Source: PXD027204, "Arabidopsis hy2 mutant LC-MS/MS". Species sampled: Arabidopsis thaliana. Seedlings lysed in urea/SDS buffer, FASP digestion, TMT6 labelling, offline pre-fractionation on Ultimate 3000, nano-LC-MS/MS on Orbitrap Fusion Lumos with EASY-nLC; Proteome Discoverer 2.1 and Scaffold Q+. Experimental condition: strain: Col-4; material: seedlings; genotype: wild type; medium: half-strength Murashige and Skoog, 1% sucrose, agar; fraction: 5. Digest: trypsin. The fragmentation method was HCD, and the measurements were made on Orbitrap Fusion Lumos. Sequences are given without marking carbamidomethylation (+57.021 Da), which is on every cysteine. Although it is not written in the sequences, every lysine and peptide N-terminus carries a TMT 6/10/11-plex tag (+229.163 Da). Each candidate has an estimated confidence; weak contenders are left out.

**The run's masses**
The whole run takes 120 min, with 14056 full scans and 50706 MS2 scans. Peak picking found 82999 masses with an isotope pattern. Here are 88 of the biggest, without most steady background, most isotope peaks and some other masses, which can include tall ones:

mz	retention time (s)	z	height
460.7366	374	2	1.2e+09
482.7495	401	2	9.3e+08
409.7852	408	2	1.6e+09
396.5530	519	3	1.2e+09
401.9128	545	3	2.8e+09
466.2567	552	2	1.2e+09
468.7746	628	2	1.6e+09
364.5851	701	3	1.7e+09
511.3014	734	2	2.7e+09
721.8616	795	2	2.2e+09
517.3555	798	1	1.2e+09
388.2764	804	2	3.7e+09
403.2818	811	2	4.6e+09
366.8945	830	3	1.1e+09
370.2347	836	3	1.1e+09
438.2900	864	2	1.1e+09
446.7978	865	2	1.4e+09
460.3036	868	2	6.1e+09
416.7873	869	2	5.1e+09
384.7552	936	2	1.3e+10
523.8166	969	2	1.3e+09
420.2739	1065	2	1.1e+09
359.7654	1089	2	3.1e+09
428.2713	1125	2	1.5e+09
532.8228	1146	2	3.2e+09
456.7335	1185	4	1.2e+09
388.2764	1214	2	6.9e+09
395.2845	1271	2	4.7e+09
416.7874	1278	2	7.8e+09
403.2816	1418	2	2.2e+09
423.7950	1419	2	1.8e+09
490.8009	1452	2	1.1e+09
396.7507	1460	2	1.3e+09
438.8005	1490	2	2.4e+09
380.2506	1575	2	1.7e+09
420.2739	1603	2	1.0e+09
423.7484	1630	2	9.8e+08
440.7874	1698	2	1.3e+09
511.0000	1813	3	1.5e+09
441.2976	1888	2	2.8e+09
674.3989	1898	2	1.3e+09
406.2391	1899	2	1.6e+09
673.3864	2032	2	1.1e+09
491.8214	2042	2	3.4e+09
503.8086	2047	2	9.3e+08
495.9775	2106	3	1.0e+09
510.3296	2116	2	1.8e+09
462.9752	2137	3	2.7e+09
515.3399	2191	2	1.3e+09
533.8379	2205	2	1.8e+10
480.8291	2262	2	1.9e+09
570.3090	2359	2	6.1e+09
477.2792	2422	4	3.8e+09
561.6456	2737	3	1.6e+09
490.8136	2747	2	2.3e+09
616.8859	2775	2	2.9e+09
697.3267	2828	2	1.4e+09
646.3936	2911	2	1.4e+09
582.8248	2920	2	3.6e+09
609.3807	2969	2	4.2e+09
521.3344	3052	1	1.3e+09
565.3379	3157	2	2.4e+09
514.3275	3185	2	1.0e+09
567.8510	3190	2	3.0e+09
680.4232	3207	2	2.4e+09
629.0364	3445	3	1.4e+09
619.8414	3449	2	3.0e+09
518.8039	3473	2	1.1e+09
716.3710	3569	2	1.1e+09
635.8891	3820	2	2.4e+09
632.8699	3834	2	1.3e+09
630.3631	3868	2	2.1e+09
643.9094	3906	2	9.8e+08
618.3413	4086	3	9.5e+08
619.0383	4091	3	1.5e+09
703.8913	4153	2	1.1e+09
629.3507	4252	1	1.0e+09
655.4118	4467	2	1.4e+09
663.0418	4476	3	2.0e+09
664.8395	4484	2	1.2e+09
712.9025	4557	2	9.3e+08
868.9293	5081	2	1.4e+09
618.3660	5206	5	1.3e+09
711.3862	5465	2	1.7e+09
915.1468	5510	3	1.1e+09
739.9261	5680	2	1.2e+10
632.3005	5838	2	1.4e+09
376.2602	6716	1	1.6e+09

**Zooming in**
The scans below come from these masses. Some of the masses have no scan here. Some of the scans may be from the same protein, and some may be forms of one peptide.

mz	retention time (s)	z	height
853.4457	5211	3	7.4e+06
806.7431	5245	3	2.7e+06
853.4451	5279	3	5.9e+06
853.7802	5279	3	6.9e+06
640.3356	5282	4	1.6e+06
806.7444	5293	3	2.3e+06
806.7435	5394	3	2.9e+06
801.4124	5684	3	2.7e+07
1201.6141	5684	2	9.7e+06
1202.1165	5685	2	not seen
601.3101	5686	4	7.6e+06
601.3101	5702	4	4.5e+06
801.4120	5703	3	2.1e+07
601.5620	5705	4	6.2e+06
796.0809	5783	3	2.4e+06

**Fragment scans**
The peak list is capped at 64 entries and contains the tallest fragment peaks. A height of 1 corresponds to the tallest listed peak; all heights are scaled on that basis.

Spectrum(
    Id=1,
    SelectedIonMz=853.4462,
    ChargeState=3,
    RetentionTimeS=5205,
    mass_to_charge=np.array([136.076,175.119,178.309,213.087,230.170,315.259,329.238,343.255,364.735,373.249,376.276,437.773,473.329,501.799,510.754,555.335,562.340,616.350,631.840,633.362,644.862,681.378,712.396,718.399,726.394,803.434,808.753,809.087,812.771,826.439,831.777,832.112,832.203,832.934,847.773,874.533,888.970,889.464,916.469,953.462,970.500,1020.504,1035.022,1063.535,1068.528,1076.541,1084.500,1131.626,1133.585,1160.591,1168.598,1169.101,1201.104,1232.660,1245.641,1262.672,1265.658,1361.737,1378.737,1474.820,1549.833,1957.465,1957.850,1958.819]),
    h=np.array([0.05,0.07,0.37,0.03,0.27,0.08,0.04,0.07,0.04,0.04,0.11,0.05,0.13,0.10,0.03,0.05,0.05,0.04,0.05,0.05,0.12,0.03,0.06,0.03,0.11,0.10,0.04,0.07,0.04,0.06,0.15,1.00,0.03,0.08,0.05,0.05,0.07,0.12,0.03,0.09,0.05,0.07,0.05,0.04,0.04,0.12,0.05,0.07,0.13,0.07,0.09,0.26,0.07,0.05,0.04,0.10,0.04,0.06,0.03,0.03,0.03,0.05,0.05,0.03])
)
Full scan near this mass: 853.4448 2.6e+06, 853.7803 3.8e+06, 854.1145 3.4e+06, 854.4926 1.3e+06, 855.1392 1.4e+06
Top hit: LM[Oxidation]EYGNMLVMEQENVKR
Conf.: near certain, 99%
Alternative assignments: none close
Peak labels: imm. Y = 136.076 | y1+ = 175.119 | intact tag = 230.170 | a1+ = 315.259 | b1+ = 343.255 | y4-NH3++ = 364.735 | y4++ = 373.249 | y5++ = 437.773 | y6++ = 501.799 | b3-CH4SO+ = 555.335 | y8++ = 631.840 | y9++ = 681.378 | b4-CH4SO+ = 718.399 | y11++ = 803.434 | parent-CH4SO+++ = 832.112 | parent-NH3+++ = 847.773 | y5+ = 874.533 | y13++ = 888.970 | b6-CH4SO+ = 889.464 | b6+ = 953.462 | y14++ = 970.500 | b7-CH4SO+ = 1020.504 | y15++ = 1035.022 | b7+ = 1084.500 | y7+ = 1131.626 | b8-CH4SO+ = 1133.585 | b9-CH4SO+ = 1232.660 | y8-NH3+ = 1245.641 | y8+ = 1262.672 | y9+ = 1361.737 | y10+ = 1474.820

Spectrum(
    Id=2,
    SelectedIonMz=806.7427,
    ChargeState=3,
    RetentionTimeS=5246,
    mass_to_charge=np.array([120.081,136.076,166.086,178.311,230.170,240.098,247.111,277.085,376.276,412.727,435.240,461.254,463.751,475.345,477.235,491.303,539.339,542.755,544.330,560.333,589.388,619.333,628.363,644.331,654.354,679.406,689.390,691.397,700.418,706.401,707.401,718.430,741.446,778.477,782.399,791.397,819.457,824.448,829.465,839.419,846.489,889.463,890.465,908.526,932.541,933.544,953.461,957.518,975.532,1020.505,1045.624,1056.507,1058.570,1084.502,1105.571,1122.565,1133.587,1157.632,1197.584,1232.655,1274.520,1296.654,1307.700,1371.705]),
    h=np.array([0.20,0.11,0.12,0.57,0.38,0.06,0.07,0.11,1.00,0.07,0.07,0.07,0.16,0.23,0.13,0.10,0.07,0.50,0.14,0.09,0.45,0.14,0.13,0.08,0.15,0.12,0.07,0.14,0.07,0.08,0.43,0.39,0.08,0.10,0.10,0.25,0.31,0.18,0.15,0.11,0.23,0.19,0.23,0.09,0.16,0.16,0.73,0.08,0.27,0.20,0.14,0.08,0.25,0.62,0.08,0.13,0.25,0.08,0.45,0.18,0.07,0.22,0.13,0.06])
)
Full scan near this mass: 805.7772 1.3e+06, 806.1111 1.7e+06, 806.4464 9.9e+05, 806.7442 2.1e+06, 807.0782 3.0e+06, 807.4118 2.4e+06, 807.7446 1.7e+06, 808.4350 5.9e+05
Against scan 1, this peptide measures about 140.11 Da lighter. Recurring here: that scan's b6+ and b7+. Shifted by that mass: scan 1's y8+ to 1122.565 (y7+ here).
Top hit: LM[Oxidation]EYGNMLVM[Oxidation]EQENVK
Conf.: near certain, 99%
Alternative assignments: none close
Peak labels: imm. Y = 136.076 | intact tag = 230.170 | int VM[Oxidation] = 247.111 | int M[Oxidation]E = 277.085 | y1+ = 376.276 | y2+ = 475.345 | y3+ = 589.388 | b3+ = 619.333 | y4-H2O+ = 700.418 | y4+ = 718.430 | b4+ = 782.399 | y5-NH3+ = 829.465 | b5+ = 839.419 | y5+ = 846.489 | b6-CH4SO+ = 889.463 | b6+ = 953.461 | y6-H2O+ = 957.518 | y6+ = 975.532 | b7-CH4SO+ = 1020.505 | a7+ = 1056.507 | y7-CH4SO+ = 1058.570 | b7+ = 1084.502 | y7+ = 1122.565 | b8-CH4SO+ = 1133.587 | y8-CH4SO+ = 1157.632 | b8+ = 1197.584 | b9-CH4SO+ = 1232.655 | b9+ = 1296.654

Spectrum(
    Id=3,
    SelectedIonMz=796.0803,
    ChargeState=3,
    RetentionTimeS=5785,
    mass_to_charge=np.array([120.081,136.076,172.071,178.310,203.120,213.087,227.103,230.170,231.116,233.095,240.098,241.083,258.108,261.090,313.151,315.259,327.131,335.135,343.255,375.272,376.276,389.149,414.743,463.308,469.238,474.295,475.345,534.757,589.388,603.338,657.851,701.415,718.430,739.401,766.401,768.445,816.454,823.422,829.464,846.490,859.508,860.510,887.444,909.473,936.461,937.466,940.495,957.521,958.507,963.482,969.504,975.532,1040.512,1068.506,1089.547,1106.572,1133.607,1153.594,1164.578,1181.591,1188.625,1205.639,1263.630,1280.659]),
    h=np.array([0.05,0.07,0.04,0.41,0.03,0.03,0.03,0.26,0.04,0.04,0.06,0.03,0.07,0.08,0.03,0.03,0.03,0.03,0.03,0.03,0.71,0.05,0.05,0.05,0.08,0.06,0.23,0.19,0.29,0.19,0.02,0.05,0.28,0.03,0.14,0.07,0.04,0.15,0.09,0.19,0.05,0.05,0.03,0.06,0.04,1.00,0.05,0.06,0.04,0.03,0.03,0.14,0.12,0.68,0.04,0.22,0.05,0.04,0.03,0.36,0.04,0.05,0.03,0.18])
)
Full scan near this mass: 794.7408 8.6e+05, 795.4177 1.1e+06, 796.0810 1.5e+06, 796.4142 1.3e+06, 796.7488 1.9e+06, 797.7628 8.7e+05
Compared with scan 2, this peptide measures about 31.99 Da lighter. The peaks in common include that scan's y1+, y2+, y3+, y4+, y5+ and y6+.
Top hit: LMEYGNMLVMEQENVK
Conf.: near certain, 99%
Alternative assignments: none close
Peak labels: imm. Y = 136.076 | int GN = 172.071 | int VM-CO = 203.120 | intact tag = 230.170 | int VM = 231.116 | int ME-CO = 233.095 | int EQ-H2O = 240.098 | int EQ = 258.108 | int ME = 261.090 | a1+ = 315.259 | int YGN = 335.135 | b1+ = 343.255 | y1+ = 376.276 | int MEQ = 389.149 | y5-H2O++ = 414.743 | b2+ = 474.295 | y2+ = 475.345 | y3+ = 589.388 | b3+ = 603.338 | y4+ = 718.430 | b4+ = 766.401 | b5+ = 823.422 | y5-NH3+ = 829.464 | y5+ = 846.490 | a6+ = 909.473 | b6+ = 937.466 | y6-H2O+ = 957.521 | y6-NH3+ = 958.507 | y6+ = 975.532 | a7+ = 1040.512 | b7+ = 1068.506 | y7-NH3+ = 1089.547 | y7+ = 1106.572 | a8+ = 1153.594 | b8+ = 1181.591 | y8-NH3+ = 1188.625 | y8+ = 1205.639 | b9-NH3+ = 1263.630 | b9+ = 1280.659

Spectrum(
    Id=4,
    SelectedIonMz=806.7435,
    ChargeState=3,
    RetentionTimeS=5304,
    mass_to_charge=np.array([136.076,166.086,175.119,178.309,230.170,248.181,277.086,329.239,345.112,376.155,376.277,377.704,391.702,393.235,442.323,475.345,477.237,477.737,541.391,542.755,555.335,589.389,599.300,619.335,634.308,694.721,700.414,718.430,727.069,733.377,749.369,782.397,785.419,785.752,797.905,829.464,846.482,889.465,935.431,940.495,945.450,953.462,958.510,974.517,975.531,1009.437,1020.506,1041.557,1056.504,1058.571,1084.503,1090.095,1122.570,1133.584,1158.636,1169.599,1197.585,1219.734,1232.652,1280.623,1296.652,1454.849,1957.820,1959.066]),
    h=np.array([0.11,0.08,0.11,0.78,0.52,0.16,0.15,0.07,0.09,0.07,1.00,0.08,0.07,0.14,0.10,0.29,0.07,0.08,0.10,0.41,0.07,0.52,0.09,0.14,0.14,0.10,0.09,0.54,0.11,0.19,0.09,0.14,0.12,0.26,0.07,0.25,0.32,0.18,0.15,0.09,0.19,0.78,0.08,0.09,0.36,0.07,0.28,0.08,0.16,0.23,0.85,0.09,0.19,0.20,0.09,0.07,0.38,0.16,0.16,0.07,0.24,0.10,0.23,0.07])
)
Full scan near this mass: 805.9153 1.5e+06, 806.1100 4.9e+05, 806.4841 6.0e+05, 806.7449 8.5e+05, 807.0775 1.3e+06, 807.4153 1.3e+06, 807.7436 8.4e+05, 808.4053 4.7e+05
Same precursor as scan 2. Recurring here: scan 2's b9+, y1+, y2+, y3+, y4+, y5+, y6+ and y7+.
Top hit: LM[Oxidation]EYGNMLVM[Oxidation]EQENVK
Conf.: near certain, 99%
Alternative assignments: none close
Peak labels: imm. Y = 136.076 | intact tag = 230.170 | int M[Oxidation]E = 277.086 | int VM[Oxidation]E = 376.155 | y1+ = 376.277 | y2+ = 475.345 | b3-CH4SO+ = 555.335 | y3+ = 589.389 | b3+ = 619.335 | y4-H2O+ = 700.414 | y4+ = 718.430 | b4+ = 782.397 | y5-NH3+ = 829.464 | y5+ = 846.482 | b6-CH4SO+ = 889.465 | b6+ = 953.462 | y6-NH3+ = 958.510 | y6+ = 975.531 | b7-CH4SO+ = 1020.506 | a7+ = 1056.504 | y7-CH4SO+ = 1058.571 | b7+ = 1084.503 | y7+ = 1122.570 | b8-CH4SO+ = 1133.584 | a8+ = 1169.599 | b8+ = 1197.585 | b9-CH4SO+ = 1232.652 | b9+ = 1296.652

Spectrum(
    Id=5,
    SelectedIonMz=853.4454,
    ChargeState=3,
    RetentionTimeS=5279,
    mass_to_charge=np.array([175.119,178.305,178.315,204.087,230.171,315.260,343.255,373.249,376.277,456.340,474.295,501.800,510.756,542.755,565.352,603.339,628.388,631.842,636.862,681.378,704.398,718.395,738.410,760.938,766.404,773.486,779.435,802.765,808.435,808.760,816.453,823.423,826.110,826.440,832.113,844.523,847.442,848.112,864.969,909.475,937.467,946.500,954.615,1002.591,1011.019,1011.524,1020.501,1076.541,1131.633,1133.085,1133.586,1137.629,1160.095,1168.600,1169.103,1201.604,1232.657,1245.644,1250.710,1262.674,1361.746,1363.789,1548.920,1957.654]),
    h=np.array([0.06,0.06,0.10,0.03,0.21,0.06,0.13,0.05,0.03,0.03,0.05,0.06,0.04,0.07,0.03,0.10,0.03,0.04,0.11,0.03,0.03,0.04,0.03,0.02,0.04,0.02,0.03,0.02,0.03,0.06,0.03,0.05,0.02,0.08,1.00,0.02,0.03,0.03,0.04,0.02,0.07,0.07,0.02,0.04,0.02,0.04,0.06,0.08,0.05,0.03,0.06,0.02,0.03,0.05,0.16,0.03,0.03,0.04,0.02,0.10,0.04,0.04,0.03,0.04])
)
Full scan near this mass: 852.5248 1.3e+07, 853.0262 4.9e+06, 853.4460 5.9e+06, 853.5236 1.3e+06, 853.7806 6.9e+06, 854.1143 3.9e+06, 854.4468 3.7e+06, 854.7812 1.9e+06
Same precursor as scan 1. A modification may sit on another residue here, which would move the fragments between the two sites. Recurring here: that scan's y1+, y4++, y6++, y7+, y8+, y8++, y9+ and y9++.
Top hit: LMEYGNM[Oxidation]LVMEQENVKR
Conf.: near certain, 99%
Alternative assignments: none close
Peak labels: y1+ = 175.119 | intact tag = 230.171 | a1+ = 315.260 | b1+ = 343.255 | y4++ = 373.249 | b2+ = 474.295 | y6++ = 501.800 | b3+ = 603.339 | y8++ = 631.842 | y9++ = 681.378 | a4+ = 738.410 | b4+ = 766.404 | b5+ = 823.423 | parent-CH4SO+++ = 832.113 | parent-H2O+++ = 847.442 | a6+ = 909.475 | b6+ = 937.467 | y6+ = 1002.591 | b7-CH4SO+ = 1020.501 | y7+ = 1131.633 | b8-CH4SO+ = 1133.586 | b9-CH4SO+ = 1232.657 | y8-NH3+ = 1245.644 | y8+ = 1262.674 | y9+ = 1361.746

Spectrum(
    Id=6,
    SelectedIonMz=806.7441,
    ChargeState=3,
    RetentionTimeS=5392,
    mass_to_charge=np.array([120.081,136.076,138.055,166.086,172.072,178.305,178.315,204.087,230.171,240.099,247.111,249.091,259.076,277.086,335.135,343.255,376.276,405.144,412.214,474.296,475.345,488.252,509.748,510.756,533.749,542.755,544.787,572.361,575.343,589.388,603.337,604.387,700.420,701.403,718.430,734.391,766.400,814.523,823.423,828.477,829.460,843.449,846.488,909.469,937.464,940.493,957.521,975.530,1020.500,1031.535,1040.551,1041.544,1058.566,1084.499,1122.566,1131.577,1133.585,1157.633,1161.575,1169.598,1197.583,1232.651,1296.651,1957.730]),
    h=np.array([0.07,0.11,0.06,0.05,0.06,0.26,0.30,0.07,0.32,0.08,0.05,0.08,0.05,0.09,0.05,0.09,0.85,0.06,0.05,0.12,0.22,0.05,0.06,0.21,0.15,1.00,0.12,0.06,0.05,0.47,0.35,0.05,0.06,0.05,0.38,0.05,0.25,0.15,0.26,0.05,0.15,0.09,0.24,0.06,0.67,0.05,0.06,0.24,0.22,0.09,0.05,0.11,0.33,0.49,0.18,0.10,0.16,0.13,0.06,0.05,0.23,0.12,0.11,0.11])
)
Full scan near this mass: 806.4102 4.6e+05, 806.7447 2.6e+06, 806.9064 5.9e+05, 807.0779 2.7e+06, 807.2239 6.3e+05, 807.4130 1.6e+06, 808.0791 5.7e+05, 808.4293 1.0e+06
The same precursor as scan 4. A modification may sit on another residue here, which would move the fragments between the two sites. The peaks in common include that scan's b9+, y1+, y2+, y3+, y4+, y5+, y6+ and y7+.
Top hit: LMEYGNM[Oxidation]LVM[Oxidation]EQENVK
Conf.: near certain, 99%
Alternative assignments: none close
Peak labels: imm. Y = 136.076 | int GN = 172.072 | intact tag = 230.171 | int VM[Oxidation] = 247.111 | int M[Oxidation]E-CO = 249.091 | int M[Oxidation]E-H2O = 259.076 | int M[Oxidation]E = 277.086 | int YGN = 335.135 | b1+ = 343.255 | y1+ = 376.276 | int M[Oxidation]EQ = 405.144 | b2+ = 474.296 | y2+ = 475.345 | y3-NH3+ = 572.361 | a3+ = 575.343 | y3+ = 589.388 | b3+ = 603.337 | y4-H2O+ = 700.420 | y4-NH3+ = 701.403 | y4+ = 718.430 | b4+ = 766.400 | b5+ = 823.423 | y5-H2O+ = 828.477 | y5-NH3+ = 829.460 | y5+ = 846.488 | a6+ = 909.469 | b6+ = 937.464 | y6-H2O+ = 957.521 | y6+ = 975.530 | b7-CH4SO+ = 1020.500 | y7-CH4SO+ = 1058.566 | b7+ = 1084.499 | y7+ = 1122.566 | b8-CH4SO+ = 1133.585 | y8-CH4SO+ = 1157.633 | b8+ = 1197.583 | b9-CH4SO+ = 1232.651 | b9+ = 1296.651

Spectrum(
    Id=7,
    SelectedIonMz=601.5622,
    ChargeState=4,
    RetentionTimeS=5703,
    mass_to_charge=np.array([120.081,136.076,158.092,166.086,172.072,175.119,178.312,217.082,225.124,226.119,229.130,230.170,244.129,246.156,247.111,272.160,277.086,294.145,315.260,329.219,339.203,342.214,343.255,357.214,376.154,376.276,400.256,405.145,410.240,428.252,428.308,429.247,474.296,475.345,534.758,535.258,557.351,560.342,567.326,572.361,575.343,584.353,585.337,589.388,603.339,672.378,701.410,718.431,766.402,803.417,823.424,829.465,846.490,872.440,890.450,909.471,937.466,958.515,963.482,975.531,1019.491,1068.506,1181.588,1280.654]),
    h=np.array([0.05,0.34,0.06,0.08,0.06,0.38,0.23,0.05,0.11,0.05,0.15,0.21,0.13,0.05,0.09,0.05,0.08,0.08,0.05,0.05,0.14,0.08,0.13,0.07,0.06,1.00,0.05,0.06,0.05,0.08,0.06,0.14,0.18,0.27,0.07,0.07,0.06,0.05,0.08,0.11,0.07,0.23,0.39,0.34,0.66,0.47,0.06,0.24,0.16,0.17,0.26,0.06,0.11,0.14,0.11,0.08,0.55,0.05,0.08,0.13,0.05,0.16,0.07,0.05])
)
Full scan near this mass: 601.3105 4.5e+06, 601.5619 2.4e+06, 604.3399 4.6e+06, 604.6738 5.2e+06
Top hit: LMEYGNMLVM[Oxidation]EQENVK selected as M+1
Conf.: near certain, 99%
Alternative assignments: none close
Peak labels: imm. Y = 136.076 | int GN = 172.072 | intact tag = 230.170 | int VM[Oxidation] = 247.111 | int M[Oxidation]E = 277.086 | a1+ = 315.260 | b1+ = 343.255 | int VM[Oxidation]E = 376.154 | y1+ = 376.276 | int M[Oxidation]EQ = 405.145 | b2+ = 474.296 | y2+ = 475.345 | y3-NH3+ = 572.361 | a3+ = 575.343 | y3+ = 589.388 | b3+ = 603.339 | y4-NH3+ = 701.410 | y4+ = 718.431 | b4+ = 766.402 | b5+ = 823.424 | y5-NH3+ = 829.465 | y5+ = 846.490 | a6+ = 909.471 | b6+ = 937.466 | y6-NH3+ = 958.515 | y6+ = 975.531 | b7+ = 1068.506 | b8+ = 1181.588 | b9+ = 1280.654

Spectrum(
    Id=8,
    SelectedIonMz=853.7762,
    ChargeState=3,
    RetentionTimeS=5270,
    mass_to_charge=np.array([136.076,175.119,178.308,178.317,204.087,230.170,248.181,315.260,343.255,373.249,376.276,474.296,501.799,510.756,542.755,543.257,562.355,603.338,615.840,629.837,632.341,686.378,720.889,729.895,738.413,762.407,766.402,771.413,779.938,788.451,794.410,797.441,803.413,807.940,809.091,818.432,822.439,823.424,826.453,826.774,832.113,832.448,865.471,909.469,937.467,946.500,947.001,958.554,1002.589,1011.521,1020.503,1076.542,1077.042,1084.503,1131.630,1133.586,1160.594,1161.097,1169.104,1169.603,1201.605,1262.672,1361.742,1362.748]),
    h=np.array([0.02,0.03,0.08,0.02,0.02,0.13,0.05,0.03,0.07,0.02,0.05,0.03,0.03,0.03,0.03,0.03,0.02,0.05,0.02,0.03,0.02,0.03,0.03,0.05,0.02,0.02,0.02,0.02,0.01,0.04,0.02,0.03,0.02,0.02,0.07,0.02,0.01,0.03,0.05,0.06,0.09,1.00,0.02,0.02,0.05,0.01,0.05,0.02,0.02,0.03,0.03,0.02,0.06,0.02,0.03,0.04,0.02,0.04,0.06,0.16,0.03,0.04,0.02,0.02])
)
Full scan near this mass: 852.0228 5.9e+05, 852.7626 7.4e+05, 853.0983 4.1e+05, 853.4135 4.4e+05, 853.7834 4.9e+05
Top hit: LMEYGNM[Oxidation]LVMEQENVKR selected as M+1
Conf.: near certain, 99%
Alternative assignments: none close
Peak labels: imm. Y = 136.076 | y1+ = 175.119 | intact tag = 230.170 | a1+ = 315.260 | b1+ = 343.255 | y4++ = 373.249 | b2+ = 474.296 | y6++ = 501.799 | b3+ = 603.338 | b4+ = 766.402 | b5+ = 823.424 | parent-CH4SO+++ = 832.113 | parent-CH4SO+++ M+1 = 832.448 | a6+ = 909.469 | b6+ = 937.467 | y6+ = 1002.589 | b7-CH4SO+ = 1020.503 | b7+ = 1084.503 | y7+ = 1131.630 | b8-CH4SO+ = 1133.586 | y8+ = 1262.672 | y9+ = 1361.742 | y9+ M+1 = 1362.748

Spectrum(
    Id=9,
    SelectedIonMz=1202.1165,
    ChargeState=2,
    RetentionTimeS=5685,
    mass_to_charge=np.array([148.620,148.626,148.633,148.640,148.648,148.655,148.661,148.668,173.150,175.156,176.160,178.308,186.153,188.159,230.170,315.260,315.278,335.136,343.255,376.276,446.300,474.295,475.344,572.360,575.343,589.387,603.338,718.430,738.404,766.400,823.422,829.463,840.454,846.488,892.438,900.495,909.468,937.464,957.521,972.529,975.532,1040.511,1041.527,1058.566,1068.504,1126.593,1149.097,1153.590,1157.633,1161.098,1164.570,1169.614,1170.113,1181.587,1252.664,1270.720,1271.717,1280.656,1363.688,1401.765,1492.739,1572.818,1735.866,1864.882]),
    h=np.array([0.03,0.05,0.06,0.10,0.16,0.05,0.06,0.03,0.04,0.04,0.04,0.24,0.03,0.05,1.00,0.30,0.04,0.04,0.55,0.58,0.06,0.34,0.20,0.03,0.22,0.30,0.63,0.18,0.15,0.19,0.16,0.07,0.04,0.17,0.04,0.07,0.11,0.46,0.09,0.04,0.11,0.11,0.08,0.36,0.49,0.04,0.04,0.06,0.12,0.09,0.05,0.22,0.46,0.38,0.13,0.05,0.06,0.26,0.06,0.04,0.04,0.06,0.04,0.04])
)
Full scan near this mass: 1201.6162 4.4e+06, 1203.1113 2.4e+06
Top hit: LMEYGNMLVM[Oxidation]EQENVK selected as M+1
Conf.: near certain, 99%
Alternative assignments: none close
Peak labels: intact tag = 230.170 | a1+ = 315.260 | int YGN = 335.136 | b1+ = 343.255 | y1+ = 376.276 | a2+ = 446.300 | b2+ = 474.295 | y2+ = 475.344 | y3-NH3+ = 572.360 | a3+ = 575.343 | y3+ = 589.387 | b3+ = 603.338 | y4+ = 718.430 | a4+ = 738.404 | b4+ = 766.400 | b5+ = 823.422 | y5-NH3+ = 829.463 | y5+ = 846.488 | a6+ = 909.468 | b6+ = 937.464 | y6-H2O+ = 957.521 | y6+ = 975.532 | a7+ = 1040.511 | y7-CH4SO+ = 1058.566 | b7+ = 1068.504 | a8+ = 1153.590 | y8-CH4SO+ = 1157.633 | b8-NH3+ = 1164.570 | parent-CH4SO++ = 1169.614 | parent-CH4SO++ M+1 = 1170.113 | b8+ = 1181.587 | a9+ = 1252.664 | y9-CH4SO+ = 1270.720 | y9-CH4SO+ M+1 = 1271.717 | b9+ = 1280.656 | b10-CH4SO+ = 1363.688 | y10-CH4SO+ = 1401.765 | b11-CH4SO+ = 1492.739 | y12-CH4SO+ = 1572.818

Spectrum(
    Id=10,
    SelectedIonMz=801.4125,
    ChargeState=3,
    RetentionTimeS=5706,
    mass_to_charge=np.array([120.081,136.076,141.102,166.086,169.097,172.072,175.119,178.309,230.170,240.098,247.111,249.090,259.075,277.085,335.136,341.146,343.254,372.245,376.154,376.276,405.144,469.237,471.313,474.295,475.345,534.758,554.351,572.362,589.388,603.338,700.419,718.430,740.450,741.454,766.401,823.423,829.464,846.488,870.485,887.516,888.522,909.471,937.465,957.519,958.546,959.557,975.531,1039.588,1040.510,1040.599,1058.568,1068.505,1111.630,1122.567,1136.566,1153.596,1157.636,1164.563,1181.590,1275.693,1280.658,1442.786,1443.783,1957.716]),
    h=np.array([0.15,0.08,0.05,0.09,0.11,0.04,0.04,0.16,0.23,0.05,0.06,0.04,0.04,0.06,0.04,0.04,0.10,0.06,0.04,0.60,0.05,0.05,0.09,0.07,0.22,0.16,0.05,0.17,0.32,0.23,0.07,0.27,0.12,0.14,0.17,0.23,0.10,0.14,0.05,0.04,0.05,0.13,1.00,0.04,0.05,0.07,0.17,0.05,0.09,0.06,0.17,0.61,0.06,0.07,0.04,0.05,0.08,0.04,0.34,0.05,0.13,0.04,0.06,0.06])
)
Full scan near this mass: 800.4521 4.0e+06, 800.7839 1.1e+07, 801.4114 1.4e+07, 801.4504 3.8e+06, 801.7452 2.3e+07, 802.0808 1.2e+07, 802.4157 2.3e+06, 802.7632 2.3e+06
Against scan 2, the neutral mass is about 15.99 Da lighter. The peaks in common include that scan's y1+, y2+, y3+, y4+, y5+, y6+ and y7+. Shifted by that mass: that scan's b3+ to 603.338, b4+ to 766.401, b5+ to 823.423, b6+ to 937.465, b7+ to 1068.505.
Top hit: LMEYGNMLVM[Oxidation]EQENVK
Conf.: near certain, 99%
Alternative assignments: none close
Peak labels: imm. Y = 136.076 | int GN = 172.072 | intact tag = 230.170 | int VM[Oxidation] = 247.111 | int M[Oxidation]E-CO = 249.090 | int M[Oxidation]E-H2O = 259.075 | int M[Oxidation]E = 277.085 | int YGN = 335.136 | b1+ = 343.254 | int VM[Oxidation]E = 376.154 | y1+ = 376.276 | int M[Oxidation]EQ = 405.144 | b2+ = 474.295 | y2+ = 475.345 | y3-NH3+ = 572.362 | y3+ = 589.388 | b3+ = 603.338 | y4-H2O+ = 700.419 | y4+ = 718.430 | b4+ = 766.401 | b5+ = 823.423 | y5-NH3+ = 829.464 | y5+ = 846.488 | a6+ = 909.471 | b6+ = 937.465 | y6-H2O+ = 957.519 | y6+ = 975.531 | a7+ = 1040.510 | y7-CH4SO+ = 1058.568 | b7+ = 1068.505 | y7+ = 1122.567 | a8+ = 1153.596 | y8-CH4SO+ = 1157.636 | b8-NH3+ = 1164.563 | b8+ = 1181.590 | b9+ = 1280.658

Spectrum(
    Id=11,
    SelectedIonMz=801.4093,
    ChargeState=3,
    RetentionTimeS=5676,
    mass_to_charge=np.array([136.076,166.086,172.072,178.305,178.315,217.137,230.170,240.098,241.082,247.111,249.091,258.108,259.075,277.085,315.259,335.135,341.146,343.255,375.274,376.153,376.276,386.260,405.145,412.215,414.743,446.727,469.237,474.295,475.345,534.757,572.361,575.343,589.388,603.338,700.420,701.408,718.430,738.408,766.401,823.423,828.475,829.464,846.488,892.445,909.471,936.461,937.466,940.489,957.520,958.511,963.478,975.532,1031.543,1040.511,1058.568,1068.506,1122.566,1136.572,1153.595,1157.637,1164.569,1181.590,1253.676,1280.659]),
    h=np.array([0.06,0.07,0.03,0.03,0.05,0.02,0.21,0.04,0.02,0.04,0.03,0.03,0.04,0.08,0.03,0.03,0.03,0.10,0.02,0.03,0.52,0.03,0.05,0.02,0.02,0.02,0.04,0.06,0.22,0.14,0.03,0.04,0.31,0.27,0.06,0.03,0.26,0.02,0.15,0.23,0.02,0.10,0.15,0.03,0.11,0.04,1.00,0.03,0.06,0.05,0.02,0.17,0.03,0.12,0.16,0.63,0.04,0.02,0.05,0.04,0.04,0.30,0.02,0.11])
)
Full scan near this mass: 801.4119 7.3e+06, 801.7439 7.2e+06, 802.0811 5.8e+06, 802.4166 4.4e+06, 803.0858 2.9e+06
Same precursor as scan 10. Recurring here: that scan's b9+, y1+, y2+, y3+, y4+, y5+, y6+ and y7+.
Top hit: LMEYGNMLVM[Oxidation]EQENVK
Conf.: near certain, 99%
Alternative assignments: none close
Peak labels: imm. Y = 136.076 | int GN = 172.072 | intact tag = 230.170 | int EQ-H2O = 240.098 | int VM[Oxidation] = 247.111 | int M[Oxidation]E-CO = 249.091 | int EQ = 258.108 | int M[Oxidation]E-H2O = 259.075 | int M[Oxidation]E = 277.085 | a1+ = 315.259 | int YGN = 335.135 | b1+ = 343.255 | int VM[Oxidation]E = 376.153 | y1+ = 376.276 | int M[Oxidation]EQ = 405.145 | y5-H2O++ = 414.743 | b2+ = 474.295 | y2+ = 475.345 | y3-NH3+ = 572.361 | a3+ = 575.343 | y3+ = 589.388 | b3+ = 603.338 | y4-H2O+ = 700.420 | y4-NH3+ = 701.408 | y4+ = 718.430 | a4+ = 738.408 | b4+ = 766.401 | b5+ = 823.423 | y5-H2O+ = 828.475 | y5-NH3+ = 829.464 | y5+ = 846.488 | a6+ = 909.471 | b6+ = 937.466 | y6-H2O+ = 957.520 | y6-NH3+ = 958.511 | y6+ = 975.532 | a7+ = 1040.511 | y7-CH4SO+ = 1058.568 | b7+ = 1068.506 | y7+ = 1122.566 | a8+ = 1153.595 | y8-CH4SO+ = 1157.637 | b8-NH3+ = 1164.569 | b8+ = 1181.590 | b9+ = 1280.659

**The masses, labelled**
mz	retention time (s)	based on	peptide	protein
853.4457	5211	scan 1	LM[Oxidation]EYGNMLVMEQENVKR	RCA
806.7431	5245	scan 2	LM[Oxidation]EYGNMLVM[Oxidation]EQENVK	RCA
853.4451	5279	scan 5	LMEYGNM[Oxidation]LVMEQENVKR	RCA
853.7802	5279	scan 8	LMEYGNM[Oxidation]LVMEQENVKR selected as M+1	RCA
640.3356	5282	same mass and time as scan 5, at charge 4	LMEYGNM[Oxidation]LVMEQENVKR	RCA
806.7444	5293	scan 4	LM[Oxidation]EYGNMLVM[Oxidation]EQENVK	RCA
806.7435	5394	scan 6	LMEYGNM[Oxidation]LVM[Oxidation]EQENVK	RCA
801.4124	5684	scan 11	LMEYGNMLVM[Oxidation]EQENVK	RCA
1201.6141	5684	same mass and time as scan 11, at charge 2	LMEYGNMLVM[Oxidation]EQENVK	RCA
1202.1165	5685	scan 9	LMEYGNMLVM[Oxidation]EQENVK selected as M+1	RCA
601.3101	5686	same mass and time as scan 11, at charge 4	LMEYGNMLVM[Oxidation]EQENVK	RCA
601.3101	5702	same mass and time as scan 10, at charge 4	LMEYGNMLVM[Oxidation]EQENVK	RCA
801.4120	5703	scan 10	LMEYGNMLVM[Oxidation]EQENVK	RCA
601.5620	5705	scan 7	LMEYGNMLVM[Oxidation]EQENVK selected as M+1	RCA
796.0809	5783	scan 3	LMEYGNMLVMEQENVK	RCA

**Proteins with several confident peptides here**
- Scans 1, 2, 3, 4, 5, 6, 7, 8, 9, 10 and 11: 2 peptides of Ribulose bisphosphate carboxylase/oxygenase activase, chloroplastic (RCA, P10896). These scans cover residues 393-409 of its 474 residues.